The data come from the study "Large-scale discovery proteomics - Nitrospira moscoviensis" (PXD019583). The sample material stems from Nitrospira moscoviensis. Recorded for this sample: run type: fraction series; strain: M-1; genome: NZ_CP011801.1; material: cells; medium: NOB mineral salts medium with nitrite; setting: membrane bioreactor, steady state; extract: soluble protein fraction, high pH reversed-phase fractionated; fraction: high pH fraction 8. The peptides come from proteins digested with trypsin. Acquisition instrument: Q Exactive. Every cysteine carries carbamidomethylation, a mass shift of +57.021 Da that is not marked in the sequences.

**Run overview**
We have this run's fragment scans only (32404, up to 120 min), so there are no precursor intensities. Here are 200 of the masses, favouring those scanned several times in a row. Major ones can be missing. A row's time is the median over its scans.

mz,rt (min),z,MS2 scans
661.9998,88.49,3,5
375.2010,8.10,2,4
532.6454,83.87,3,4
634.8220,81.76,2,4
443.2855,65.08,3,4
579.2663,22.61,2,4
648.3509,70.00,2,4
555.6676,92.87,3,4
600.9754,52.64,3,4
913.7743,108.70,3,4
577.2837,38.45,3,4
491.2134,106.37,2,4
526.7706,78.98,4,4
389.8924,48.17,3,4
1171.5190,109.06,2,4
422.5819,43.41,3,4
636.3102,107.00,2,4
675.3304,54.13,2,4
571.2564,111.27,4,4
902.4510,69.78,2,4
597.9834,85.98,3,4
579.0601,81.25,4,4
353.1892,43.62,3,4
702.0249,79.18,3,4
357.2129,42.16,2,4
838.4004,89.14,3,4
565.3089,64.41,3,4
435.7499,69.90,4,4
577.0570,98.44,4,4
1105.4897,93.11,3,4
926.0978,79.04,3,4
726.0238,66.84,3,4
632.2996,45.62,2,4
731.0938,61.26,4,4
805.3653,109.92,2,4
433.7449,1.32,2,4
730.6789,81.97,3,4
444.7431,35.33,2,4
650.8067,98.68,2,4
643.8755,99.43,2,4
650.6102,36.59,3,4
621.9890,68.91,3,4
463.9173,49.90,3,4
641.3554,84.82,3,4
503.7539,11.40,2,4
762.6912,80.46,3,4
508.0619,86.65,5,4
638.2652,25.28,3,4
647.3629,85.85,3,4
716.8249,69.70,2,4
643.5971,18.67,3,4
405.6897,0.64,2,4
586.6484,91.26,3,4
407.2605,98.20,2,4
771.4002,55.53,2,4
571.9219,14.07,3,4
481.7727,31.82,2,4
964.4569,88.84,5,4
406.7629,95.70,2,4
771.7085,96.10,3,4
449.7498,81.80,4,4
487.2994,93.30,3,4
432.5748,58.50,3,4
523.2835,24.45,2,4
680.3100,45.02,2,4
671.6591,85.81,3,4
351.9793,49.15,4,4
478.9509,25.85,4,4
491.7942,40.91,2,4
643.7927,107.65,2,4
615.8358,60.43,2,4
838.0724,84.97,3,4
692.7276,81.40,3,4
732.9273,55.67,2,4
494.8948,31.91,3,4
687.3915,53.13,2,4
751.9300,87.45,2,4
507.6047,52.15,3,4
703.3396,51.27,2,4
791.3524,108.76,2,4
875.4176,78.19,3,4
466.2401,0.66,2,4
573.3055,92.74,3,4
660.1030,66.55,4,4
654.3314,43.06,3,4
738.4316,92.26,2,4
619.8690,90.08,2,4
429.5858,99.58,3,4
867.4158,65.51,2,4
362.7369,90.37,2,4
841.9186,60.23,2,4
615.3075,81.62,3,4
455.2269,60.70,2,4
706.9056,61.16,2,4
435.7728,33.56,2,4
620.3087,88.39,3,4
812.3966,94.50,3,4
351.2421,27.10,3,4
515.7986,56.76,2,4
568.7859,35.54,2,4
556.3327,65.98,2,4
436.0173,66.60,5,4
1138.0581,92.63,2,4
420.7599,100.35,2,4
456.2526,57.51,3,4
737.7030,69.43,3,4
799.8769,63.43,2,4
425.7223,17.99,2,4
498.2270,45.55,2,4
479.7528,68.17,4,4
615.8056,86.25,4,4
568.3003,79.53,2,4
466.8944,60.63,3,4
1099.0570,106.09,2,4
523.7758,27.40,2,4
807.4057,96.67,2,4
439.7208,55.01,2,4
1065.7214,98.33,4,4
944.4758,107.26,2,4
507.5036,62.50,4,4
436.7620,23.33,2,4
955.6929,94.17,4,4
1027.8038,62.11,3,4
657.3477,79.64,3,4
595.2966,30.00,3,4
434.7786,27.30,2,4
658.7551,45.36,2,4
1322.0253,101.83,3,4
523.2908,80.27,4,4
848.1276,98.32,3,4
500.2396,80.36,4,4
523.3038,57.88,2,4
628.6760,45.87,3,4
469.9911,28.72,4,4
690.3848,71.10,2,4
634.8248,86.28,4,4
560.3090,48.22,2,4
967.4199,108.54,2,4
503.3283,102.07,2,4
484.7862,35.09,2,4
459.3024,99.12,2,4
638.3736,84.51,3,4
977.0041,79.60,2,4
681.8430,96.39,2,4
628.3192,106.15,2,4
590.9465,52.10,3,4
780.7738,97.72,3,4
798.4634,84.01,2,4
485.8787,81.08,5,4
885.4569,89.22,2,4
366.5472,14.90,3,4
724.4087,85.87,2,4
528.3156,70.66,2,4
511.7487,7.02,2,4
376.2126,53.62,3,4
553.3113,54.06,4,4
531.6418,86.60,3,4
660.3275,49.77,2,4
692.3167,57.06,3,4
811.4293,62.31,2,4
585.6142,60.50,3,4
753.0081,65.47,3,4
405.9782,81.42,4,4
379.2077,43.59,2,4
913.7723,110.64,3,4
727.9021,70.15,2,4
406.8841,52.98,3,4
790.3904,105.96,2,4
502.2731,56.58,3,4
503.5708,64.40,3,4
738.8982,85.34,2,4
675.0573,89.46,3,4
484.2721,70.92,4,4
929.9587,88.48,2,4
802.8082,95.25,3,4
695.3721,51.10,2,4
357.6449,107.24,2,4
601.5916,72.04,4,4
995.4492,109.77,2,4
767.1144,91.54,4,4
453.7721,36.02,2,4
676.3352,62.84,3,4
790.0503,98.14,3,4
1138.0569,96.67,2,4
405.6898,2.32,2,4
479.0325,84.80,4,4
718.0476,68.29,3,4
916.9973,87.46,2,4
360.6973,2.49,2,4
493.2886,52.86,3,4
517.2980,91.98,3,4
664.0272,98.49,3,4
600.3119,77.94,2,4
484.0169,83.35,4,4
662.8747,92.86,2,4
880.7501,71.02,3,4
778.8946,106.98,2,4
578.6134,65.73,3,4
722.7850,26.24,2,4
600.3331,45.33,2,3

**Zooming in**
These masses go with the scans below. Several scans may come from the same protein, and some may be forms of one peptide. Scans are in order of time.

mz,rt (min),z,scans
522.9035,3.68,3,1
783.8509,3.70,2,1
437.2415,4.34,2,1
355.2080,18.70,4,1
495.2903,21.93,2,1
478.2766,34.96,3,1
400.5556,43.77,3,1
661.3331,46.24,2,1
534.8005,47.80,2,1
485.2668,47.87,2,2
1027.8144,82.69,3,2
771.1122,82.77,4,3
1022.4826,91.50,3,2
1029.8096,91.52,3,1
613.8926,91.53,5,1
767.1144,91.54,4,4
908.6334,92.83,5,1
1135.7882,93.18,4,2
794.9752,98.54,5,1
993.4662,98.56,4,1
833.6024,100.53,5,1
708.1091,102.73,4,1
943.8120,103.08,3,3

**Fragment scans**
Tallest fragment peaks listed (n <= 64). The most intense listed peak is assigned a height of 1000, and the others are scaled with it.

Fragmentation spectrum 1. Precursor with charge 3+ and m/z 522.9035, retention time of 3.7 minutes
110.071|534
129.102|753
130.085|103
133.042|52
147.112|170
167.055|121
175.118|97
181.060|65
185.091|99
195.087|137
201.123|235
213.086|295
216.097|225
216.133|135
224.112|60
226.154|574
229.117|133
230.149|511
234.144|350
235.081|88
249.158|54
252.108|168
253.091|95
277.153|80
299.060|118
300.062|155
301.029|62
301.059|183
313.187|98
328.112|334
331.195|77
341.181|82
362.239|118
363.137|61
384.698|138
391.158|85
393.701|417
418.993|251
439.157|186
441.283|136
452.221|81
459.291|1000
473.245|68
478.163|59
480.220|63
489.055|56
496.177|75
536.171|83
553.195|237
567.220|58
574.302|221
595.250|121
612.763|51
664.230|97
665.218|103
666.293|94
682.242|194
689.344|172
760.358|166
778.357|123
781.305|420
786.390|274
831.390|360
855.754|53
Proposed peptide: VENHDADPDDPKSK
Confidence in the match: 99%
Other contenders: none in contention
From: Rhamnogalacturonan lyase domain-containing protein (NITMOv2_3655, A0A0K2GHF5)
Fragment annotation: 147.112 -> y1 +K, 234.144 -> y2 +S, 362.239 -> y3 +K, 459.291 -> y4 +P, 230.149 -> y4++, 689.344 -> y6 +DD, 786.390 -> y7 +P, 393.701 -> y7++, 229.117 -> b2 +VE, 480.220 -> b4 +NH, 595.250 -> b5 +D, 781.305 -> b7 +AD, 391.158 -> b7++, 129.102 -> y1-H2O, 130.085 -> y1-NH3, 216.133 -> y2-H2O, 441.283 -> y4-H2O, 384.698 -> y7-H2O++, 201.123 -> a2, 452.221 -> a4, 185.091 -> internal DP-CO, 213.086 -> internal DP, 224.112 -> internal NH-CO, 226.154 -> internal PK, 252.108 -> internal NH, 253.091 -> internal HD, 313.187 -> internal PKS, 328.112 -> internal DPD, 341.181 -> internal DPK, 439.157 -> internal HDAD, 496.177 -> internal ENHD, 110.071 -> imm(H)

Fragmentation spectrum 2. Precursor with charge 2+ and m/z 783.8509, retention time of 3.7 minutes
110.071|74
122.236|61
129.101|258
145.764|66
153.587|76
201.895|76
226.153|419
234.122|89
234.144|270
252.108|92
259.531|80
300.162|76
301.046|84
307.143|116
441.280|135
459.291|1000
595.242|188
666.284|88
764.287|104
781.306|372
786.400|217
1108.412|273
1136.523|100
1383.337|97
Same neutral mass as scan 1, at another charge and at about the same time. The peaks in common include that scan's b5, b7, y2, y4 and y7.
Proposed peptide: VENHDADPDDPKSK
Confidence in the match: 90%
Other contenders: none in contention
From: Rhamnogalacturonan lyase domain-containing protein (NITMOv2_3655, A0A0K2GHF5)
Fragment annotation: 234.144 -> y2 +SK, 459.291 -> y4 +PK, 786.400 -> y7 +PDD, 595.242 -> b5, 666.284 -> b6 +A, 781.306 -> b7 +D, 1108.412 -> b10 +PDD, 129.101 -> y1-H2O, 441.280 -> y4-H2O, 764.287 -> b7-NH3, 226.153 -> internal PK, 252.108 -> internal NH, 110.071 -> imm(H)

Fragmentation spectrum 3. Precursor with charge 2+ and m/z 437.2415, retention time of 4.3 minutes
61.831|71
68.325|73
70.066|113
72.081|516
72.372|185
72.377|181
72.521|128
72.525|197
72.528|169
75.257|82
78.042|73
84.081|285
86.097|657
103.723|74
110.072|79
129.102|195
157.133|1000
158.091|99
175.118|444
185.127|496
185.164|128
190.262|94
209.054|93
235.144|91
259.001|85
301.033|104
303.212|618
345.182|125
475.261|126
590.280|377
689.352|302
Proposed peptide: ALVDGDKR
Confidence in the match: 99%
Other contenders: none in contention
From: Rhamnogalacturonan lyase domain-containing protein (NITMOv2_3655, A0A0K2GHF5)
Fragment annotation: 175.118 -> y1 +R, 303.212 -> y2 +K, 475.261 -> y4 +GD, 590.280 -> y5 +D, 689.352 -> y6 +V, 345.182 -> y6++, 185.127 -> b2 +AL, 158.091 -> y1-NH3, 157.133 -> a2, 72.081 -> imm(V), 84.081 -> imm(K-NH3), 86.097 -> imm(L/I)

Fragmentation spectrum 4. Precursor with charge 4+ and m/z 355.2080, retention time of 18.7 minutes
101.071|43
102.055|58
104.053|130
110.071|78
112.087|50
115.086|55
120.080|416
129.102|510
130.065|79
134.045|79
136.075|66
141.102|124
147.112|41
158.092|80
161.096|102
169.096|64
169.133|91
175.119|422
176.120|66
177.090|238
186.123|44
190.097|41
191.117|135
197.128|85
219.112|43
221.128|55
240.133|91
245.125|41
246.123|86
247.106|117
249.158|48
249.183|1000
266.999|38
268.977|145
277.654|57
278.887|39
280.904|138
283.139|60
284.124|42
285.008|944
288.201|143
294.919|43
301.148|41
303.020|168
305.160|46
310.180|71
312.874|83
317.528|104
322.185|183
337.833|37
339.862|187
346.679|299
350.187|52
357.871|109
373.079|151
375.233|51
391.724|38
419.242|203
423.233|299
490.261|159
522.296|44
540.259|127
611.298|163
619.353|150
Proposed peptide: KGDKLEKPVTFR
Confidence in the match: 99%
Other contenders: none in contention
From: Rhamnogalacturonan lyase domain-containing protein (NITMOv2_3655, A0A0K2GHF5)
Fragment annotation: 175.119 -> y1 +R, 322.185 -> y2 +F, 423.233 -> y3 +T, 522.296 -> y4 +V, 619.353 -> y5 +P, 310.180 -> y5++, 186.123 -> b2 +KG, 301.148 -> b3 +D, 158.092 -> y1-NH3, 305.160 -> y2-NH3, 169.096 -> b2-NH3, 283.139 -> b3-H2O, 284.124 -> b3-NH3, 391.724 -> b7-NH3++, 102.055 -> imm(E), 112.087 -> imm(R-NH3), 120.080 -> imm(F), 176.120 -> y1 isotope

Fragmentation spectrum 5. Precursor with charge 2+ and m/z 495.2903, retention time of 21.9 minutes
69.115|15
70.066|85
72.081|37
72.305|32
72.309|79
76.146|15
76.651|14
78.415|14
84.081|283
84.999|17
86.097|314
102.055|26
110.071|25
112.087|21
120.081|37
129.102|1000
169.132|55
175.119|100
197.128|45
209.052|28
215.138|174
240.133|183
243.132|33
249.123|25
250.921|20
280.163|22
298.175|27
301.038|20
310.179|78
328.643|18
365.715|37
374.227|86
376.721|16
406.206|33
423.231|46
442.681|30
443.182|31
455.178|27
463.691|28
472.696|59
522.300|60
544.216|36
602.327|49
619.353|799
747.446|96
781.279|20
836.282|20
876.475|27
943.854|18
Against scan 4, this peptide measures about 428.24 Da lighter. Recurring here: scan 4's y1, y3, y4, y5 and y5++.
Proposed peptide: LEKPVTFR
Confidence in the match: 99%
Other contenders: none in contention
From: Rhamnogalacturonan lyase domain-containing protein (NITMOv2_3655, A0A0K2GHF5)
Fragment annotation: 175.119 -> y1 +R, 423.231 -> y3 +TF, 522.300 -> y4 +V, 619.353 -> y5 +P, 310.179 -> y5++, 747.446 -> y6 +K, 374.227 -> y6++, 243.132 -> b2 +LE, 406.206 -> y3-NH3, 602.327 -> y5-NH3, 365.715 -> y6-NH3++, 215.138 -> a2, 169.132 -> internal PV-CO, 197.128 -> internal PV, 249.123 -> internal TF, 280.163 -> internal PVT-H2O, 298.175 -> internal PVT, 70.066 -> imm(P), 72.081 -> imm(V), 84.081 -> imm(K-NH3), 86.097 -> imm(L/I), 102.055 -> imm(E), 112.087 -> imm(R-NH3), 120.081 -> imm(F)

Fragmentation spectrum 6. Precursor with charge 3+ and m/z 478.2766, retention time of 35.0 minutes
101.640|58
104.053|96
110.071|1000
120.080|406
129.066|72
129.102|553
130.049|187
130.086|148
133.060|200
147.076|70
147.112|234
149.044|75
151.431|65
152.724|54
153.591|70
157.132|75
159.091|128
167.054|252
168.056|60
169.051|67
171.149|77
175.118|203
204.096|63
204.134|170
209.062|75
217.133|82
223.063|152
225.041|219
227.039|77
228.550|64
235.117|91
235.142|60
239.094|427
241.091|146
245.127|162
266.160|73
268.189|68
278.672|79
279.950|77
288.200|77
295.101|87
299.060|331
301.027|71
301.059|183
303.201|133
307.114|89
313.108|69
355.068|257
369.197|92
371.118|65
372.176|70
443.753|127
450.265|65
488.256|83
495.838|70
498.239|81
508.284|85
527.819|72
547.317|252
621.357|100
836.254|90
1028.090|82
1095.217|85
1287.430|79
Proposed peptide: HKVVVWHPFVGK
Confidence in the match: 99%
Other contenders: none in contention
From: Rhamnogalacturonan lyase domain-containing protein (NITMOv2_3655, A0A0K2GHF5)
Fragment annotation: 147.112 -> y1 +K, 204.134 -> y2 +G, 303.201 -> y3 +V, 450.265 -> y4 +F, 547.317 -> y5 +P, 266.160 -> b2 +HK, 443.753 -> b7++, 129.102 -> y1-H2O, 130.086 -> y1-NH3, 110.071 -> imm(H), 120.080 -> imm(F), 159.091 -> imm(W)

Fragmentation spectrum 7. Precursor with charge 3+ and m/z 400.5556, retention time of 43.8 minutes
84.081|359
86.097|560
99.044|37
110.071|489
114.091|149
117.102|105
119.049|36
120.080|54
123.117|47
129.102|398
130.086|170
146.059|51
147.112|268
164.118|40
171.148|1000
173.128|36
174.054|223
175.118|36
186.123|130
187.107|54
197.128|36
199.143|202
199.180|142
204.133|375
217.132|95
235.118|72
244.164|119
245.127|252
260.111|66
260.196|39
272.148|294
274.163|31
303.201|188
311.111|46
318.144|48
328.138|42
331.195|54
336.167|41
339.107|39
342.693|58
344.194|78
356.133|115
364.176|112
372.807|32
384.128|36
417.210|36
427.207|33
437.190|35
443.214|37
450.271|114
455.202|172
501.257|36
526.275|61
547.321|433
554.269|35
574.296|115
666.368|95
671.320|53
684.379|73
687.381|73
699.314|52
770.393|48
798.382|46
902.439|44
Compared with scan 6, the neutral mass is about 233.16 Da lighter. The peaks in common include that scan's y1, y2, y3, y4 and y5.
Proposed peptide: VVVW[+31.9898]HPFVGK
Confidence in the match: 90%
Other contenders: none in contention
From: Rhamnogalacturonan lyase domain-containing protein (NITMOv2_3655, A0A0K2GHF5)
Fragment annotation: 147.112 -> y1 +K, 204.133 -> y2 +G, 303.201 -> y3 +V, 450.271 -> y4 +F, 547.321 -> y5 +P, 274.163 -> y5++, 684.379 -> y6 +H, 342.693 -> y6++, 902.439 -> y7 +W[+31.9898], 501.257 -> y8++ +V, 199.143 -> b2 +VV, 129.102 -> y1-H2O, 130.086 -> y1-NH3, 186.123 -> y2-H2O, 187.107 -> y2-NH3, 443.214 -> y7-NH3++, 171.148 -> a2, 217.132 -> internal PF-CO, 235.118 -> internal HP, 245.127 -> internal PF, 318.144 -> internal VW[+31.9898], 328.138 -> internal W[+31.9898]H-CO, 344.194 -> internal PFV, 356.133 -> internal W[+31.9898]H, 417.210 -> internal VVW[+31.9898], 455.202 -> internal VW[+31.9898]H, 554.269 -> internal VVW[+31.9898]H, 84.081 -> imm(K-NH3), 110.071 -> imm(H), 120.080 -> imm(F)

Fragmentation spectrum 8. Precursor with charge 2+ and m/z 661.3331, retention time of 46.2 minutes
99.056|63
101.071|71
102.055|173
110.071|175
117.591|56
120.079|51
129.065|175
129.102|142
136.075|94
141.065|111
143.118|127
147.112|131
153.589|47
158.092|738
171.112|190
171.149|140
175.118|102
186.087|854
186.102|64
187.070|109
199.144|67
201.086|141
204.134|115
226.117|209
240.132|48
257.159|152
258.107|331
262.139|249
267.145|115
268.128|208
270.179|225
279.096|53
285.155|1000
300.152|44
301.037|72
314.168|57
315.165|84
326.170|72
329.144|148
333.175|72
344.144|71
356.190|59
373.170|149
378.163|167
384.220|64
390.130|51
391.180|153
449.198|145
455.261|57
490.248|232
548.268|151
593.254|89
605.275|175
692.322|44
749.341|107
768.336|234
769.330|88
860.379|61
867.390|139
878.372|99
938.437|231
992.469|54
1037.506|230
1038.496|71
Proposed peptide: NAVVAVYDVEDK
Confidence in the match: 99%
Other contenders: none in contention
From: Rhamnogalacturonan lyase domain-containing protein (NITMOv2_3655, A0A0K2GHF5)
Fragment annotation: 147.112 -> y1 +K, 262.139 -> y2 +D, 391.180 -> y3 +E, 490.248 -> y4 +V, 605.275 -> y5 +D, 768.336 -> y6 +Y, 938.437 -> y8 +AV, 1037.506 -> y9 +V, 186.087 -> b2 +NA, 285.155 -> b3 +V, 384.220 -> b4 +V, 455.261 -> b5 +A, 129.102 -> y1-H2O, 373.170 -> y3-H2O, 267.145 -> b3-H2O, 268.128 -> b3-NH3, 158.092 -> a2, 257.159 -> a3, 143.118 -> internal AV-CO, 171.112 -> internal AV, 171.149 -> internal VV-CO, 199.144 -> internal VV, 270.179 -> internal AVV, 279.096 -> internal YD, 344.144 -> internal DVE, 378.163 -> internal VYD, 449.198 -> internal AVYD, 102.055 -> imm(E), 136.075 -> imm(Y)
Probable second peptide in the scan: AGEALEGVMEEGK, charge 2, m/z 660.31; its peaks: 129.065 -> b2, 204.134 -> y2, 258.107 -> b3, 329.144 -> b4, 333.175 -> y3, 593.254 -> y5, 692.322 -> y6, 749.341 -> y7

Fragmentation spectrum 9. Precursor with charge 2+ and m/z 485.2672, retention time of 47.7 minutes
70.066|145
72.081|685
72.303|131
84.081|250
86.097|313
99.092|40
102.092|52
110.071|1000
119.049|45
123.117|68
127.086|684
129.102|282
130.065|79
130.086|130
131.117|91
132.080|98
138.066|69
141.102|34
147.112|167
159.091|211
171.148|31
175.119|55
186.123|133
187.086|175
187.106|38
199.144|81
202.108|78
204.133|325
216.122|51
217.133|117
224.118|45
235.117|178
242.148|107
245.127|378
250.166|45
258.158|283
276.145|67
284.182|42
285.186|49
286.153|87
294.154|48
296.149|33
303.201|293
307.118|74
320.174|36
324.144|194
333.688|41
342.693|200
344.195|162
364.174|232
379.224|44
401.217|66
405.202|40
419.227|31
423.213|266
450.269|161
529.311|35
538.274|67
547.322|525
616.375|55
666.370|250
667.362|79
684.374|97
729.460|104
Relative to scan 6, this peptide measures about 463.29 Da lighter. Recurring here: that scan's y1, y2, y3, y4 and y5.
Proposed peptide: VWHPFVGK
Confidence in the match: 99%
Other contenders: none in contention
From: Rhamnogalacturonan lyase domain-containing protein (NITMOv2_3655, A0A0K2GHF5)
Fragment annotation: 147.112 -> y1 +K, 204.133 -> y2 +G, 303.201 -> y3 +V, 450.269 -> y4 +F, 547.322 -> y5 +P, 684.374 -> y6 +H, 342.693 -> y6++, 286.153 -> b2 +VW, 423.213 -> b3 +H, 129.102 -> y1-H2O, 130.086 -> y1-NH3, 186.123 -> y2-H2O, 187.106 -> y2-NH3, 405.202 -> b3-H2O, 258.158 -> a2, 217.133 -> internal PF-CO, 235.117 -> internal HP, 245.127 -> internal PF, 296.149 -> internal WH-CO, 324.144 -> internal WH, 344.195 -> internal PFV, 401.217 -> internal PFVG, 70.066 -> imm(P), 72.081 -> imm(V), 84.081 -> imm(K-NH3), 110.071 -> imm(H), 159.091 -> imm(W)

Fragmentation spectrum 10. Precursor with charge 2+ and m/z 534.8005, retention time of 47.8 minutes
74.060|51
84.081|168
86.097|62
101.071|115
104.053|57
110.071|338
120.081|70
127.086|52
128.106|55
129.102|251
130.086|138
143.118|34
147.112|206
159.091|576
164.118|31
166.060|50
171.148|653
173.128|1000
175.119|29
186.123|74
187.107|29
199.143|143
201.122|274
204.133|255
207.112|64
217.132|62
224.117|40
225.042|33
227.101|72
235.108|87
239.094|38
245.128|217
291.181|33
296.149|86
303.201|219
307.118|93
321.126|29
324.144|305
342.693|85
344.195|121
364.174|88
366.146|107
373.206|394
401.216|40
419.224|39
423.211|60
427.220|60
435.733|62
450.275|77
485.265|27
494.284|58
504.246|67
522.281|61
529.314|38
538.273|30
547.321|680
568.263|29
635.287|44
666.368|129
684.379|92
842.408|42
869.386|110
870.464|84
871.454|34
Compared with scan 9, the neutral mass is about 99.07 Da heavier. Recurring here: that scan's y1, y2, y3, y5, y6 and y6++. Shifted by that mass: that scan's b3 to 522.281 (b4 here).
Proposed peptide: VVWHPFVGK
Confidence in the match: 99%
Other contenders: none in contention
From: Rhamnogalacturonan lyase domain-containing protein (NITMOv2_3655, A0A0K2GHF5)
Fragment annotation: 147.112 -> y1 +K, 204.133 -> y2 +G, 303.201 -> y3 +V, 547.321 -> y5 +PF, 684.379 -> y6 +H, 342.693 -> y6++, 870.464 -> y7 +W, 435.733 -> y7++, 485.265 -> y8++ +V, 199.143 -> b2 +VV, 522.281 -> b4 +WH, 129.102 -> y1-H2O, 130.086 -> y1-NH3, 186.123 -> y2-H2O, 187.107 -> y2-NH3, 427.220 -> y7-NH3++, 171.148 -> a2, 494.284 -> a4, 217.132 -> internal PF-CO, 245.128 -> internal PF, 296.149 -> internal WH-CO, 324.144 -> internal WH, 344.195 -> internal PFV, 401.216 -> internal PFVG, 423.211 -> internal VWH, 568.263 -> internal WHPF, 84.081 -> imm(K-NH3), 110.071 -> imm(H), 120.081 -> imm(F), 159.091 -> imm(W)

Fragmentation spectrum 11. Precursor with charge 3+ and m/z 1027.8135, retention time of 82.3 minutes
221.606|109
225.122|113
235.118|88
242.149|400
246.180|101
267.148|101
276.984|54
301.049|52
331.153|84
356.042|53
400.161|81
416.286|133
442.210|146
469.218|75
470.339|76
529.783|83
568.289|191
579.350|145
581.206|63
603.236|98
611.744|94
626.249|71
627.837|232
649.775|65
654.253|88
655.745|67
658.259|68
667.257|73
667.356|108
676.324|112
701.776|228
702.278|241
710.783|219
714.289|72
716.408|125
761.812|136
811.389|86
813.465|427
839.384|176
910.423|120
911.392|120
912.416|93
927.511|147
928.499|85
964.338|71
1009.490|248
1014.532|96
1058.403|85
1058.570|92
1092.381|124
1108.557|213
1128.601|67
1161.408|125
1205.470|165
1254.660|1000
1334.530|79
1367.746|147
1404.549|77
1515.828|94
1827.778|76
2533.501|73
Proposed peptide: LQCDQHEFM[+15.9949]QSFFLPVMNPHYAVVK
Confidence in the match: 99%
Other contenders: none in contention
From: Rhamnogalacturonan lyase domain-containing protein (NITMOv2_3655, A0A0K2GHF5)
Fragment annotation: 246.180 -> y2 +VK, 416.286 -> y4 +AV, 579.350 -> y5 +Y, 716.408 -> y6 +H, 813.465 -> y7 +P, 927.511 -> y8 +N, 1254.660 -> y11 +PVM, 627.837 -> y11++, 1367.746 -> y12 +L, 242.149 -> b2 +LQ, 1205.470 -> b9, 603.236 -> b9++, 710.783 -> b11++ +QS, 1827.778 -> b14 +FFL, 225.122 -> b2-NH3, 658.259 -> b10-H2O++, 701.776 -> b11-H2O++, 702.278 -> b11-NH3++, 235.118 -> internal PH, 442.210 -> internal PVMN, 469.218 -> internal PHYA, 568.289 -> internal PHYAV, 667.356 -> internal PHYAVV, 676.324 -> internal PVMNPH

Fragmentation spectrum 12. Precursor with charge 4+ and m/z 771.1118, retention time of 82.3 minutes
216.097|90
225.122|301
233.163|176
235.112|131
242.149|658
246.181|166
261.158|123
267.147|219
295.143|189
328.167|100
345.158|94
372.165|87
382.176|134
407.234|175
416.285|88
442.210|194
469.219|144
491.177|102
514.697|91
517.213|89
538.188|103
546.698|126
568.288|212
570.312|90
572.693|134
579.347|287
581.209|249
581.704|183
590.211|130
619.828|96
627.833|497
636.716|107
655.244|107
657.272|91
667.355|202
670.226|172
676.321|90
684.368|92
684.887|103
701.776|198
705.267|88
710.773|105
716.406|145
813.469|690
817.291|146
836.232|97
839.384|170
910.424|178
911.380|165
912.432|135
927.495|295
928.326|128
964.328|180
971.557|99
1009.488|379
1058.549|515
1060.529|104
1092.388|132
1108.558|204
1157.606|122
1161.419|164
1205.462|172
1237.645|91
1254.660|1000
The same neutral mass as scan 11, in a different charge state and at about the same time. Shared peaks include that scan's y2, y4, y5, y6, y7, y8, y11 and y11++.
Proposed peptide: LQCDQHEFM[+15.9949]QSFFLPVMNPHYAVVK
Confidence in the match: 99%
Other contenders: none in contention
From: Rhamnogalacturonan lyase domain-containing protein (NITMOv2_3655, A0A0K2GHF5)
Fragment annotation: 246.181 -> y2 +VK, 416.285 -> y4 +AV, 579.347 -> y5 +Y, 716.406 -> y6 +H, 813.469 -> y7 +P, 407.234 -> y7++, 927.495 -> y8 +N, 1058.549 -> y9 +M, 1157.606 -> y10 +V, 1254.660 -> y11 +P, 627.833 -> y11++, 684.368 -> y12++ +L, 242.149 -> b2 +LQ, 517.213 -> b4 +CD, 911.380 -> b7 +QHE, 1205.462 -> b9 +FM[+15.9949], 710.773 -> b11++ +QS, 1237.645 -> y11-NH3, 225.122 -> b2-NH3, 701.776 -> b11-H2O++, 216.097 -> internal QS, 233.163 -> internal FL-CO, 261.158 -> internal FL, 267.147 -> internal FF-CO, 295.143 -> internal FF, 328.167 -> internal PVM, 345.158 -> internal VMN, 372.165 -> internal HYA, 382.176 -> internal SFF, 442.210 -> internal PVMN, 469.219 -> internal PHYA, 568.288 -> internal PHYAV, 667.355 -> internal PHYAVV, 676.321 -> internal PVMNPH

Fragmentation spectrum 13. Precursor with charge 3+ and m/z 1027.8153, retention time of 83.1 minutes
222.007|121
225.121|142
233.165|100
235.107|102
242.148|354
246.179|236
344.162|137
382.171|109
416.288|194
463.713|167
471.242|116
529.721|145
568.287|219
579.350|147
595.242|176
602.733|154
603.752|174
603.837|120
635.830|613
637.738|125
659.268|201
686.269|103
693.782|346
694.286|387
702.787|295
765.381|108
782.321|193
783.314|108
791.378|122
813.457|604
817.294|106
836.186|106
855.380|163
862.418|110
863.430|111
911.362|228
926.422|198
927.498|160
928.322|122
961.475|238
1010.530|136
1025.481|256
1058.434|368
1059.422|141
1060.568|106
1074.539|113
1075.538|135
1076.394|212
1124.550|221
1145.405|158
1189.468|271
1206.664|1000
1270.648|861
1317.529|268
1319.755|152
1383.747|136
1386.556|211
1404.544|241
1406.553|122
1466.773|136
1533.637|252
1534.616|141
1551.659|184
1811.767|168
Same precursor as scan 11. A modification may sit on another residue here, which would move the fragments between the two sites. The peaks in common include that scan's b2, y2, y4, y5, y7 and y8.
Proposed peptide: LQCDQHEFMQSFFLPVM[+15.9949]NPHYAVVK
Confidence in the match: 99%
Other contenders: none in contention
From: Rhamnogalacturonan lyase domain-containing protein (NITMOv2_3655, A0A0K2GHF5)
Fragment annotation: 246.179 -> y2 +VK, 416.288 -> y4 +AV, 579.350 -> y5 +Y, 813.457 -> y7 +PH, 927.498 -> y8 +N, 1074.539 -> y9 +M[+15.9949], 1270.648 -> y11 +PV, 635.830 -> y11++, 1383.747 -> y12 +L, 242.148 -> b2 +LQ, 782.321 -> b6, 911.362 -> b7 +E, 1058.434 -> b8 +F, 529.721 -> b8++, 1189.468 -> b9 +M, 595.242 -> b9++, 1317.529 -> b10 +Q, 659.268 -> b10++, 1404.544 -> b11 +S, 702.787 -> b11++, 1551.659 -> b12 +F, 1811.767 -> b14 +FL, 1010.530 -> y9-CH4SO, 1206.664 -> y11-CH4SO, 603.837 -> y11-CH4SO++, 225.121 -> b2-NH3, 1386.556 -> b11-H2O, 693.782 -> b11-H2O++, 694.286 -> b11-NH3++, 1533.637 -> b12-H2O, 1534.616 -> b12-NH3, 235.107 -> internal SF, 344.162 -> internal PVM[+15.9949], 568.287 -> internal PHYAV, 1075.538 -> y9 isotope

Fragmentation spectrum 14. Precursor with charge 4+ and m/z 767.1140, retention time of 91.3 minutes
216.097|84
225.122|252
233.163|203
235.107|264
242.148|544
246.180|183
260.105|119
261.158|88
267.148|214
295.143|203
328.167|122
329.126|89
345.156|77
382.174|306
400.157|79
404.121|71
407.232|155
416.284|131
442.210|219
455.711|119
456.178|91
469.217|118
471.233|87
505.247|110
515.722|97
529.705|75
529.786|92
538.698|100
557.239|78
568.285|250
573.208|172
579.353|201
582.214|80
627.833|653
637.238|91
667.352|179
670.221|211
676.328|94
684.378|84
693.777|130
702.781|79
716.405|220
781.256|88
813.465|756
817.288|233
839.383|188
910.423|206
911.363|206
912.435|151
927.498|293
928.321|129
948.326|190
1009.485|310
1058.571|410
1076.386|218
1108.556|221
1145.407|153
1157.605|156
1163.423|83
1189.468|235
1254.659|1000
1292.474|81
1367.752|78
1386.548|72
Compared with scan 12, this peptide measures about 15.99 Da lighter. Shared peaks include that scan's y4, y6, y7++, y8, y10, y11, y11++ and y12++. Shifted by that mass, divided by the ion's charge: scan 12's b9 to 1189.468, b11++ to 702.781.
Proposed peptide: LQCDQHEFMQSFFLPVMNPHYAVVK
Confidence in the match: 99%
Other contenders: none in contention
From: Rhamnogalacturonan lyase domain-containing protein (NITMOv2_3655, A0A0K2GHF5)
Fragment annotation: 246.180 -> y2 +VK, 416.284 -> y4 +AV, 716.405 -> y6 +HY, 407.232 -> y7++ +P, 927.498 -> y8 +N, 1157.605 -> y10 +VM, 1254.659 -> y11 +P, 627.833 -> y11++, 1367.752 -> y12 +L, 684.378 -> y12++, 242.148 -> b2 +LQ, 911.363 -> b7, 1189.468 -> b9 +FM, 702.781 -> b11++ +QS, 225.122 -> b2-NH3, 1386.548 -> b11-H2O, 693.777 -> b11-H2O++, 216.097 -> internal QS, 233.163 -> internal FL-CO, 235.107 -> internal SF, 260.105 -> internal MQ, 261.158 -> internal FL, 267.148 -> internal FF-CO, 295.143 -> internal FF, 328.167 -> internal PVM, 345.156 -> internal VMN, 382.174 -> internal SFF, 404.121 -> internal QCD, 442.210 -> internal PVMN, 469.217 -> internal PHYA, 471.233 -> internal HYAV, 568.285 -> internal PHYAV, 667.352 -> internal PHYAVV

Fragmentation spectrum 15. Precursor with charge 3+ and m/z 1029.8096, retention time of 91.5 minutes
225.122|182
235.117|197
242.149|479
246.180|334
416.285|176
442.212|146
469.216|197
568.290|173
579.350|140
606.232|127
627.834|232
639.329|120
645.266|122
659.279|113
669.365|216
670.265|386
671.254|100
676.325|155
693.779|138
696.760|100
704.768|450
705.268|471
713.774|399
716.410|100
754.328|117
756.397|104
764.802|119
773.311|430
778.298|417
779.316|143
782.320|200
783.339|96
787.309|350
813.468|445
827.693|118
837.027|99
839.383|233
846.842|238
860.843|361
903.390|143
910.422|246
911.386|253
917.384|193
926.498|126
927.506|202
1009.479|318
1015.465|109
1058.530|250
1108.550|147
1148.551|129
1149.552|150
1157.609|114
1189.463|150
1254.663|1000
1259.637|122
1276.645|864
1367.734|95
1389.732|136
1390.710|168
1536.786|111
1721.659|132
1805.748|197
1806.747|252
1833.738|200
Against scan 14, this peptide measures about 21.98 Da heavier. Recurring here: that scan's y2, y4, y6, y8, y10, y11, y11++ and y12. Shifted by that mass, divided by the ion's charge: scan 14's b11++ to 713.774.
Proposed peptide: LQCDQHEFMQSFFLPVMNPHYAVVK and a sodium ion in place of a proton (+21.982 Da), position not fixed by the fragments
Confidence in the match: 90%
Other contenders: none in contention
From: Rhamnogalacturonan lyase domain-containing protein (NITMOv2_3655, A0A0K2GHF5)
Fragment annotation: 246.180 -> y2 +VK, 416.285 -> y4 +AV, 579.350 -> y5 +Y, 716.410 -> y6 +H, 813.468 -> y7 +P, 927.506 -> y8 +N, 1058.530 -> y9 +M, 1157.609 -> y10 +V, 1254.663 -> y11 +P, 627.834 -> y11++, 1367.734 -> y12 +L, 242.149 -> b2 +LQ, 645.266 -> b5 +CDQ, 782.320 -> b6 +H, 606.232 -> b9++ +E[+21.9819]FM, 670.265 -> b10++ +Q, 713.774 -> b11++ +S, 787.309 -> b12++ +F, 860.843 -> b13++ +F, 1833.738 -> b14 +L, 917.384 -> b14++, 225.122 -> b2-NH3, 704.768 -> b11-H2O++, 705.268 -> b11-NH3++, 778.298 -> b12-H2O++, 754.328 -> a6, 235.117 -> internal PH, 442.212 -> internal PVMN, 469.216 -> internal PHYA, 568.290 -> internal PHYAV, 676.325 -> internal PVMNPH

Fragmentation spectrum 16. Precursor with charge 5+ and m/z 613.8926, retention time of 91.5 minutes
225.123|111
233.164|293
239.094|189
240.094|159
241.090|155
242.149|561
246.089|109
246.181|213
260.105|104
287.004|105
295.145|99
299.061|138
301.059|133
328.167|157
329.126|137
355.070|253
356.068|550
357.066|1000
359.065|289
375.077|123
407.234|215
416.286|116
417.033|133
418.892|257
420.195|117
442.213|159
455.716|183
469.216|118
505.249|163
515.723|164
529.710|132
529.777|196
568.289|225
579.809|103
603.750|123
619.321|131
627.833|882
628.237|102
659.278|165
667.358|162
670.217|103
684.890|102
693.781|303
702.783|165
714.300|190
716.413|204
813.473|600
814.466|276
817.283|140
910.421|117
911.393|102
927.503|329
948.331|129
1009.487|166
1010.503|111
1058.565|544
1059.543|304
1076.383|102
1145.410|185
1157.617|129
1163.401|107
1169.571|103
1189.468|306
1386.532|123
Same neutral mass as scan 14, at another charge and at about the same time. Shared peaks include that scan's b11++, y2, y4, y6, y7++, y8, y10 and y11++.
Proposed peptide: LQCDQHEFMQSFFLPVMNPHYAVVK
Confidence in the match: 99%
Other contenders: none in contention
From: Rhamnogalacturonan lyase domain-containing protein (NITMOv2_3655, A0A0K2GHF5)
Fragment annotation: 246.181 -> y2 +VK, 416.286 -> y4 +AV, 716.413 -> y6 +HY, 813.473 -> y7 +P, 407.234 -> y7++, 927.503 -> y8 +N, 1058.565 -> y9 +M, 529.777 -> y9++, 1157.617 -> y10 +V, 627.833 -> y11++ +P, 418.892 -> y11+++, 242.149 -> b2 +LQ, 1189.468 -> b9, 659.278 -> b10++ +Q, 702.783 -> b11++ +S, 619.321 -> y11-NH3++, 225.123 -> b2-NH3, 628.237 -> b5-NH3, 1386.532 -> b11-H2O, 693.781 -> b11-H2O++, 246.089 -> internal MN, 260.105 -> internal MQ, 295.145 -> internal FF, 328.167 -> internal PVM, 442.213 -> internal PVMN, 469.216 -> internal PHYA, 568.289 -> internal PHYAV, 667.358 -> internal PHYAVV

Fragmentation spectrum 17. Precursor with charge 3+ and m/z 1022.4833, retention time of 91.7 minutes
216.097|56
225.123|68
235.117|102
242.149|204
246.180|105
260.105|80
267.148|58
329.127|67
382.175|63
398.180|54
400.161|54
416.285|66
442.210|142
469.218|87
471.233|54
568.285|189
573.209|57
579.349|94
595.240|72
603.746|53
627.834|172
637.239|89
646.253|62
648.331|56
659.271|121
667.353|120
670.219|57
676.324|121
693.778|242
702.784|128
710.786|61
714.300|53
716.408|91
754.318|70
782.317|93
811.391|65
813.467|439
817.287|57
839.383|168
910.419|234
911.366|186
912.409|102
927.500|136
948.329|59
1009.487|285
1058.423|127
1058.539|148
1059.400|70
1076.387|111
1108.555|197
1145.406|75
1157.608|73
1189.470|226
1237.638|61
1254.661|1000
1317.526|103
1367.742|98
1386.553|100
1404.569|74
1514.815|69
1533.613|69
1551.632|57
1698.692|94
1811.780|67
The same neutral mass as scan 14, at another charge and at about the same time. The peaks in common include scan 14's y2, y4, y6, y8, y10, y11, y11++ and y12.
Proposed peptide: LQCDQHEFMQSFFLPVMNPHYAVVK
Confidence in the match: 99%
Other contenders: none in contention
From: Rhamnogalacturonan lyase domain-containing protein (NITMOv2_3655, A0A0K2GHF5)
Fragment annotation: 246.180 -> y2 +VK, 416.285 -> y4 +AV, 579.349 -> y5 +Y, 716.408 -> y6 +H, 813.467 -> y7 +P, 927.500 -> y8 +N, 1058.539 -> y9 +M, 1157.608 -> y10 +V, 1254.661 -> y11 +P, 627.834 -> y11++, 1367.742 -> y12 +L, 1514.815 -> y13 +F, 242.149 -> b2 +LQ, 782.317 -> b6, 911.366 -> b7 +E, 1058.423 -> b8 +F, 1189.470 -> b9 +M, 595.240 -> b9++, 1317.526 -> b10 +Q, 659.271 -> b10++, 1404.569 -> b11 +S, 702.784 -> b11++, 1551.632 -> b12 +F, 1698.692 -> b13 +F, 1811.780 -> b14 +L, 1237.638 -> y11-NH3, 225.123 -> b2-NH3, 1386.553 -> b11-H2O, 693.778 -> b11-H2O++, 1533.613 -> b12-H2O, 216.097 -> internal QS, 235.117 -> internal PH, 260.105 -> internal MQ, 382.175 -> internal SFF, 398.180 -> internal PHY, 442.210 -> internal PVMN, 469.218 -> internal PHYA, 471.233 -> internal HYAV, 568.285 -> internal PHYAV, 667.353 -> internal PHYAVV, 676.324 -> internal PVMNPH

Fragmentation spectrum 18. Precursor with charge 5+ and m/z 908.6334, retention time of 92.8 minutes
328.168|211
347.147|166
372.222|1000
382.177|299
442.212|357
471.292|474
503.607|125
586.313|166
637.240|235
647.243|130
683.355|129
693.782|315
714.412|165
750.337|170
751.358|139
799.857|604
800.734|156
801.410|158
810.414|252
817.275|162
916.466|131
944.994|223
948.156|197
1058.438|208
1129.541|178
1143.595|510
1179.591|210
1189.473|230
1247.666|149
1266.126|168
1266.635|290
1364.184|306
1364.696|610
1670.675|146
Proposed peptide: LQCDQHEFMQSFFLPVMNPHYAVVKEDGSFEIKDVPAGK selected as M+1
Confidence in the match: 80%
Other contenders: LQCDQHEFMQSFFLPVMN[+0.9840]PHYAVVKEDGSFEIKDVPAGK [5%]
From: Rhamnogalacturonan lyase domain-containing protein (NITMOv2_3655, A0A0K2GHF5)
Fragment annotation (best match): 372.222 -> y4, 471.292 -> y5 +V, 586.313 -> y6 +D, 714.412 -> y7 +K, 1247.666 -> y12, 810.414 -> y15++ +KED, 944.994 -> y18++ +AVV, 1143.595 -> y21++ +PHY, 800.734 -> y22+++ +N, 1266.126 -> y23++ +M, 1364.184 -> y25++ +PV, 1058.438 -> b8, 1189.473 -> b9 +M, 801.410 -> y15-H2O++, 693.782 -> b11-H2O++, 328.168 -> internal PVM, 382.177 -> internal SFF, 442.212 -> internal PVMN, 1266.635 -> y23++ isotope, 1364.696 -> y25++ isotope

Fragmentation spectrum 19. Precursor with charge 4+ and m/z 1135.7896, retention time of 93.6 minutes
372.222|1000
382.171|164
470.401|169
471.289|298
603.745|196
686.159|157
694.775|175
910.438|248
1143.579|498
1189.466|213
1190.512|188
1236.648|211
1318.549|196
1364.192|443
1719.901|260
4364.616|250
Proposed peptide: LQCDQHEFMQSFFLPVMNPHYAVVKEDGSFEIKDVPAGK selected as M+2
Confidence in the match: 50%
Other contenders: LQCDQHEFMQ[+0.9840]SFFLPVMNPHYAVVKEDGSFEIKDVPAGK selected as M+1 [10%]
From: Rhamnogalacturonan lyase domain-containing protein (NITMOv2_3655, A0A0K2GHF5), if the peptide is right
Fragment annotation (best match): 372.222 -> y4, 471.289 -> y5 +V, 1143.579 -> y21++, 1364.192 -> y25++, 1189.466 -> b9, 382.171 -> internal SFF

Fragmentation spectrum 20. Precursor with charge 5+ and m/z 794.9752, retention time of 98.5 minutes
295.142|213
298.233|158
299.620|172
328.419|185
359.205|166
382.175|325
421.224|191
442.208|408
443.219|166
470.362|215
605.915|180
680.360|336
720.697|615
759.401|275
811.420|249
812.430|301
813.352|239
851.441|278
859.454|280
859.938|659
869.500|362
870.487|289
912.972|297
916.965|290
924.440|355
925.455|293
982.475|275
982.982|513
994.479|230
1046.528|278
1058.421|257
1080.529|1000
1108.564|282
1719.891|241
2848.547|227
Relative to scan 16, the neutral mass is about 905.41 Da heavier. Shifted by that mass, divided by the ion's charge: scan 16's y7++ to 859.938 (y15++ here), y9++ to 982.475 (y17++ here), y11++ to 1080.529 (y19++ here), y11+++ to 720.697 (y19+++ here).
Proposed peptide: LQCDQHEFMQSFFLPVMNPHYAVVKEDGSFEIK
Confidence in the match: 90%
Other contenders: none in contention
From: Rhamnogalacturonan lyase domain-containing protein (NITMOv2_3655, A0A0K2GHF5)
Fragment annotation: 680.360 -> y6, 924.440 -> y8 +ED, 811.420 -> y14++, 859.938 -> y15++ +P, 916.965 -> y16++ +N, 982.475 -> y17++ +M, 1080.529 -> y19++ +PV, 720.697 -> y19+++, 1058.421 -> b8, 851.441 -> y15-NH3++, 382.175 -> internal SFF, 442.208 -> internal PVMN, 982.982 -> y17++ isotope

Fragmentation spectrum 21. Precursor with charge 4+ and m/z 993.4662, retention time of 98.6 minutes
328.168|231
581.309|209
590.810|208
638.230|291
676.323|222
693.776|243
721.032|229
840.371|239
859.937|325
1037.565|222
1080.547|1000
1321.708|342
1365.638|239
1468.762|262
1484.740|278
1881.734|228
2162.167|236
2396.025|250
Against scan 17, the neutral mass is about 905.41 Da heavier. Shifted by that mass, divided by the ion's charge: scan 17's y4 to 1321.708 (y12 here), y5 to 1484.740 (y13 here), y11++ to 1080.547 (y19++ here).
Proposed peptide: LQCDQHEFMQSFFLPVMNPHYAVVKEDGSFEIK
Confidence in the match: 60%
Other contenders: none in contention
From: Rhamnogalacturonan lyase domain-containing protein (NITMOv2_3655, A0A0K2GHF5), if the peptide is right
Fragment annotation: 1321.708 -> y12, 1484.740 -> y13 +Y, 859.937 -> y15++ +PH, 1080.547 -> y19++, 693.776 -> b11-H2O++, 328.168 -> internal PVM, 676.323 -> internal PVMNPH

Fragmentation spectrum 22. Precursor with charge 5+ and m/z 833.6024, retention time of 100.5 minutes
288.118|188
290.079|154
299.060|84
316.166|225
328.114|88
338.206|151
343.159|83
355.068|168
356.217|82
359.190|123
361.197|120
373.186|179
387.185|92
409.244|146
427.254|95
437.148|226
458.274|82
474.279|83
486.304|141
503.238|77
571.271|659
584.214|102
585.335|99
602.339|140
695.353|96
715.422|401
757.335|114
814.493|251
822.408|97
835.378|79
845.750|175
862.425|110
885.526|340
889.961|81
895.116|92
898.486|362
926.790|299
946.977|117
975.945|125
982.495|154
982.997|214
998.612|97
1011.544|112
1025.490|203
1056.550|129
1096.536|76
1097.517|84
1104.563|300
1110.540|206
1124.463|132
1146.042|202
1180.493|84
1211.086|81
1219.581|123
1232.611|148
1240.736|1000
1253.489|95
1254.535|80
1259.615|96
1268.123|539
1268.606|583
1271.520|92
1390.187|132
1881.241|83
Proposed peptide: GTEVTAEFCEFLPFAGIVVNTRPFKVEN[+0.9840]HDADPDDPK selected as M+1
Confidence in the match: 75%
Other contenders: GTEVTAEFCEFLPFAGIVVN[+0.9840]TRPFKVENHDADPDDPK selected as M+1 [10%]
From: Rhamnogalacturonan lyase domain-containing protein (NITMOv2_3655, A0A0K2GHF5)
Fragment annotation (best match): 359.190 -> y3 +DPK, 571.271 -> y5 +PD, 757.335 -> y7 +AD, 1253.489 -> y11, 1232.611 -> y22++, 1268.123 -> y23++ +A, 845.750 -> y23+++, 1390.187 -> y25++ +PF, 1259.615 -> y33+++, 288.118 -> b3 +GTE, 387.185 -> b4 +V, 835.378 -> b8, 1124.463 -> b10 +CE, 1271.520 -> b11 +F, 1268.606 -> b23++, 1211.086 -> b22-H2O++, 316.166 -> internal PFA, 328.114 -> internal DPD, 373.186 -> internal PFAG, 437.148 -> internal EFC, 584.214 -> internal FCEF, 585.335 -> internal PFAGIV

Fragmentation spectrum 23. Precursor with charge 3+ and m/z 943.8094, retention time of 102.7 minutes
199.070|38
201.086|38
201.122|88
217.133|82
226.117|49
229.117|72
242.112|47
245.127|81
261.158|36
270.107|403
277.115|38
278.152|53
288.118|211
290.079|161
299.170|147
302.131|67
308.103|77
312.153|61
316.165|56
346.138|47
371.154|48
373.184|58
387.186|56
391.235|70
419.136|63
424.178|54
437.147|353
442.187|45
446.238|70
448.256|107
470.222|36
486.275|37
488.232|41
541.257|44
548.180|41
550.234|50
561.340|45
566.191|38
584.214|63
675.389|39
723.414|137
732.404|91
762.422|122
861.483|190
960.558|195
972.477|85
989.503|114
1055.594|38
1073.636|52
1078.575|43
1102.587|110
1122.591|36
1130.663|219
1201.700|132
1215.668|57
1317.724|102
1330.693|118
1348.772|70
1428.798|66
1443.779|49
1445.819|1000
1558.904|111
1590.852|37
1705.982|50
Proposed peptide: GTEVTAEFCEFLPFAGIVVNTRPFK
Confidence in the match: 99%
Other contenders: none in contention
From: Rhamnogalacturonan lyase domain-containing protein (NITMOv2_3655, A0A0K2GHF5)
Fragment annotation: 391.235 -> y3 +PFK, 762.422 -> y6 +NTR, 861.483 -> y7 +V, 960.558 -> y8 +V, 1073.636 -> y9 +I, 1130.663 -> y10 +G, 1201.700 -> y11 +A, 1348.772 -> y12 +F, 1445.819 -> y13 +P, 723.414 -> y13++, 1558.904 -> y14 +L, 1705.982 -> y15 +F, 288.118 -> b3 +GTE, 387.186 -> b4 +V, 488.232 -> b5 +T, 1428.798 -> y13-NH3, 989.503 -> y17-NH3++, 270.107 -> b3-H2O, 470.222 -> b5-H2O, 541.257 -> b6-H2O, 201.086 -> internal AE, 201.122 -> internal VT, 217.133 -> internal PF-CO, 229.117 -> internal EV, 245.127 -> internal PF, 261.158 -> internal FL, 277.115 -> internal EF, 290.079 -> internal CE, 302.131 -> internal TAE, 308.103 -> internal FC, 316.165 -> internal PFA, 373.184 -> internal PFAG, 419.136 -> internal EFC-H2O, 437.147 -> internal EFC, 550.234 -> internal CEFL, 566.191 -> internal EFCE, 584.214 -> internal FCEF

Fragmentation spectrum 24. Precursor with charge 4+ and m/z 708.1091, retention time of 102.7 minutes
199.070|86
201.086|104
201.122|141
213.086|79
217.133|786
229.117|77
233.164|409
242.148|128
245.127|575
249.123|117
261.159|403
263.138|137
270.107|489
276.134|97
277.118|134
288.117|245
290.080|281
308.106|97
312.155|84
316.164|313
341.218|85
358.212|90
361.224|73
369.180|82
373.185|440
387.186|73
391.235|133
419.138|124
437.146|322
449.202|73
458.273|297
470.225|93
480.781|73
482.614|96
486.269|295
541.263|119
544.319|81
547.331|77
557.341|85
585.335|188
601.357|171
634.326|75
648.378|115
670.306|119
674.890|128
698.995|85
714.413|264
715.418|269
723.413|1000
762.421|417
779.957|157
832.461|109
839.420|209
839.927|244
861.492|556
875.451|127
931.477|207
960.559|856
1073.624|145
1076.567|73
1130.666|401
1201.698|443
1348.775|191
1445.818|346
Same neutral mass as scan 23, in a different charge state and at about the same time. Shared peaks include scan 23's y6, y7, y8, y10, y11, y12, y13 and y13++.
Proposed peptide: GTEVTAEFCEFLPFAGIVVNTRPFK
Confidence in the match: 99%
Other contenders: none in contention
From: Rhamnogalacturonan lyase domain-containing protein (NITMOv2_3655, A0A0K2GHF5)
Fragment annotation: 391.235 -> y3 +PFK, 547.331 -> y4 +R, 648.378 -> y5 +T, 762.421 -> y6 +N, 861.492 -> y7 +V, 960.559 -> y8 +V, 480.781 -> y8++, 1130.666 -> y10 +GI, 1201.698 -> y11 +A, 601.357 -> y11++, 1348.775 -> y12 +F, 674.890 -> y12++, 1445.818 -> y13 +P, 723.413 -> y13++, 482.614 -> y13+++, 779.957 -> y14++ +L, 288.117 -> b3 +GTE, 387.186 -> b4 +V, 714.413 -> y13-H2O++, 270.107 -> b3-H2O, 369.180 -> b4-H2O, 470.225 -> b5-H2O, 541.263 -> b6-H2O, 670.306 -> b7-H2O, 201.086 -> internal AE, 201.122 -> internal VT, 217.133 -> internal PF-CO, 229.117 -> internal EV, 233.164 -> internal FL-CO, 242.148 -> internal AGI, 245.127 -> internal PF, 249.123 -> internal EF-CO, 261.159 -> internal FL, 276.134 -> internal FAG, 277.118 -> internal EF, 290.080 -> internal CE, 308.106 -> internal FC, 316.164 -> internal PFA, 341.218 -> internal AGIV, 358.212 -> internal FLP, 373.185 -> internal PFAG, 419.138 -> internal EFC-H2O, 437.146 -> internal EFC, 449.202 -> internal TAEF, 486.269 -> internal PFAGI, 585.335 -> internal PFAGIV

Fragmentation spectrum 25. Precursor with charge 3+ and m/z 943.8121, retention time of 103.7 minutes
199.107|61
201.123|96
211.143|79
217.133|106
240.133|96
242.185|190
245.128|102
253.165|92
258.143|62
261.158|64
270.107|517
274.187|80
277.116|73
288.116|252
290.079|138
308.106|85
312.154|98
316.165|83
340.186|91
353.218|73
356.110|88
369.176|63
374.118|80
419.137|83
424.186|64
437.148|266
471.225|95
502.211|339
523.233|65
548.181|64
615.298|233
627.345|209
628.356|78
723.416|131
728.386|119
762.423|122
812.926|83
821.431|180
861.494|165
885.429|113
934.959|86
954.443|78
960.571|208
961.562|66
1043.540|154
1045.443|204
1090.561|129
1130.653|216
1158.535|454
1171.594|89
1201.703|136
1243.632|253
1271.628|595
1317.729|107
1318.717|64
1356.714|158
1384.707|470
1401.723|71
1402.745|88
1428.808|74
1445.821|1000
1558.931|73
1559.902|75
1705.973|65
Same neutral mass as scan 24, at another charge. Shared peaks include scan 24's b3, y6, y7, y8, y10, y11, y13 and y13++.
Proposed peptide: GTEVTAEFCEFLPFAGIVVNTRPFK
Confidence in the match: 90%
Other contenders: none in contention
From: Rhamnogalacturonan lyase domain-containing protein (NITMOv2_3655, A0A0K2GHF5)
Fragment annotation: 762.423 -> y6, 861.494 -> y7 +V, 960.571 -> y8 +V, 1130.653 -> y10 +GI, 1201.703 -> y11 +A, 1445.821 -> y13 +PF, 723.416 -> y13++, 1558.931 -> y14 +L, 1705.973 -> y15 +F, 1171.594 -> y20++, 288.116 -> b3 +GTE, 1428.808 -> y13-NH3, 270.107 -> b3-H2O, 369.176 -> b4-H2O, 316.165 -> internal PFA, 419.137 -> internal EFC-H2O, 437.148 -> internal EFC

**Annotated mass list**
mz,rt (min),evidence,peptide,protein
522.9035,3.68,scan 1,VENHDADPDDPKSK,Rhamnogalacturonan lyase domain-containing protein (A0A0K2GHF5)
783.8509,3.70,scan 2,VENHDADPDDPKSK,Rhamnogalacturonan lyase domain-containing protein (A0A0K2GHF5)
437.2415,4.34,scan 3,ALVDGDKR,Rhamnogalacturonan lyase domain-containing protein (A0A0K2GHF5)
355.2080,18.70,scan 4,KGDKLEKPVTFR,Rhamnogalacturonan lyase domain-containing protein (A0A0K2GHF5)
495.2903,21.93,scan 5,LEKPVTFR,Rhamnogalacturonan lyase domain-containing protein (A0A0K2GHF5)
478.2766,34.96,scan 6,HKVVVWHPFVGK,Rhamnogalacturonan lyase domain-containing protein (A0A0K2GHF5)
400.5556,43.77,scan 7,VVVW[+31.9898]HPFVGK,Rhamnogalacturonan lyase domain-containing protein (A0A0K2GHF5)
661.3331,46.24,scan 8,NAVVAVYDVEDK,Rhamnogalacturonan lyase domain-containing protein (A0A0K2GHF5)
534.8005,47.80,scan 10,VVWHPFVGK,Rhamnogalacturonan lyase domain-containing protein (A0A0K2GHF5)
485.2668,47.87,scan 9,VWHPFVGK,Rhamnogalacturonan lyase domain-containing protein (A0A0K2GHF5)
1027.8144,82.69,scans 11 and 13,LQCDQHEFMQSFFLPVM[+15.9949]NPHYAVVK,Rhamnogalacturonan lyase domain-containing protein (A0A0K2GHF5)
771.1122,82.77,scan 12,LQCDQHEFM[+15.9949]QSFFLPVMNPHYAVVK,Rhamnogalacturonan lyase domain-containing protein (A0A0K2GHF5)
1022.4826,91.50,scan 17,LQCDQHEFMQSFFLPVMNPHYAVVK,Rhamnogalacturonan lyase domain-containing protein (A0A0K2GHF5)
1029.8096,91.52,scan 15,LQCDQHEFMQSFFLPVMNPHYAVVK with a sodium ion in place of a proton (+21.982 Da); the site is not settled,Rhamnogalacturonan lyase domain-containing protein (A0A0K2GHF5)
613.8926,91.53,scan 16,LQCDQHEFMQSFFLPVMNPHYAVVK,Rhamnogalacturonan lyase domain-containing protein (A0A0K2GHF5)
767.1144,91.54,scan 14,LQCDQHEFMQSFFLPVMNPHYAVVK,Rhamnogalacturonan lyase domain-containing protein (A0A0K2GHF5)
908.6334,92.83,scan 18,LQCDQHEFMQSFFLPVMNPHYAVVKEDGSFEIKDVPAGK selected as M+1 (uncertain),Rhamnogalacturonan lyase domain-containing protein (A0A0K2GHF5)
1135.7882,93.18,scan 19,LQCDQHEFMQSFFLPVMNPHYAVVKEDGSFEIKDVPAGK selected as M+2 (only a guess),"Rhamnogalacturonan lyase domain-containing protein (A0A0K2GHF5), if the peptide is right"
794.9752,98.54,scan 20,LQCDQHEFMQSFFLPVMNPHYAVVKEDGSFEIK,Rhamnogalacturonan lyase domain-containing protein (A0A0K2GHF5)
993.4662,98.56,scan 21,LQCDQHEFMQSFFLPVMNPHYAVVKEDGSFEIK (uncertain),"Rhamnogalacturonan lyase domain-containing protein (A0A0K2GHF5), if the peptide is right"
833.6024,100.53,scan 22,GTEVTAEFCEFLPFAGIVVNTRPFKVEN[+0.9840]HDADPDDPK selected as M+1 (uncertain),Rhamnogalacturonan lyase domain-containing protein (A0A0K2GHF5)
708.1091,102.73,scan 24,GTEVTAEFCEFLPFAGIVVNTRPFK,Rhamnogalacturonan lyase domain-containing protein (A0A0K2GHF5)
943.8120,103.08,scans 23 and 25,GTEVTAEFCEFLPFAGIVVNTRPFK,Rhamnogalacturonan lyase domain-containing protein (A0A0K2GHF5)

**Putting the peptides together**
- Scans 1, 2, 3, 4, 5, 6, 7, 8, 9, 10, 11, 12, 13, 14, 15, 16, 17, 18, 20, 22, 23, 24 and 25: 14 peptides of Rhamnogalacturonan lyase domain-containing protein (NITMOv2_3655, A0A0K2GHF5). These scans cover residues 63-70, 85-96, 104-142, 170-181 and 192-242 of its 265 residues. Scans 19 and 21 may belong here too.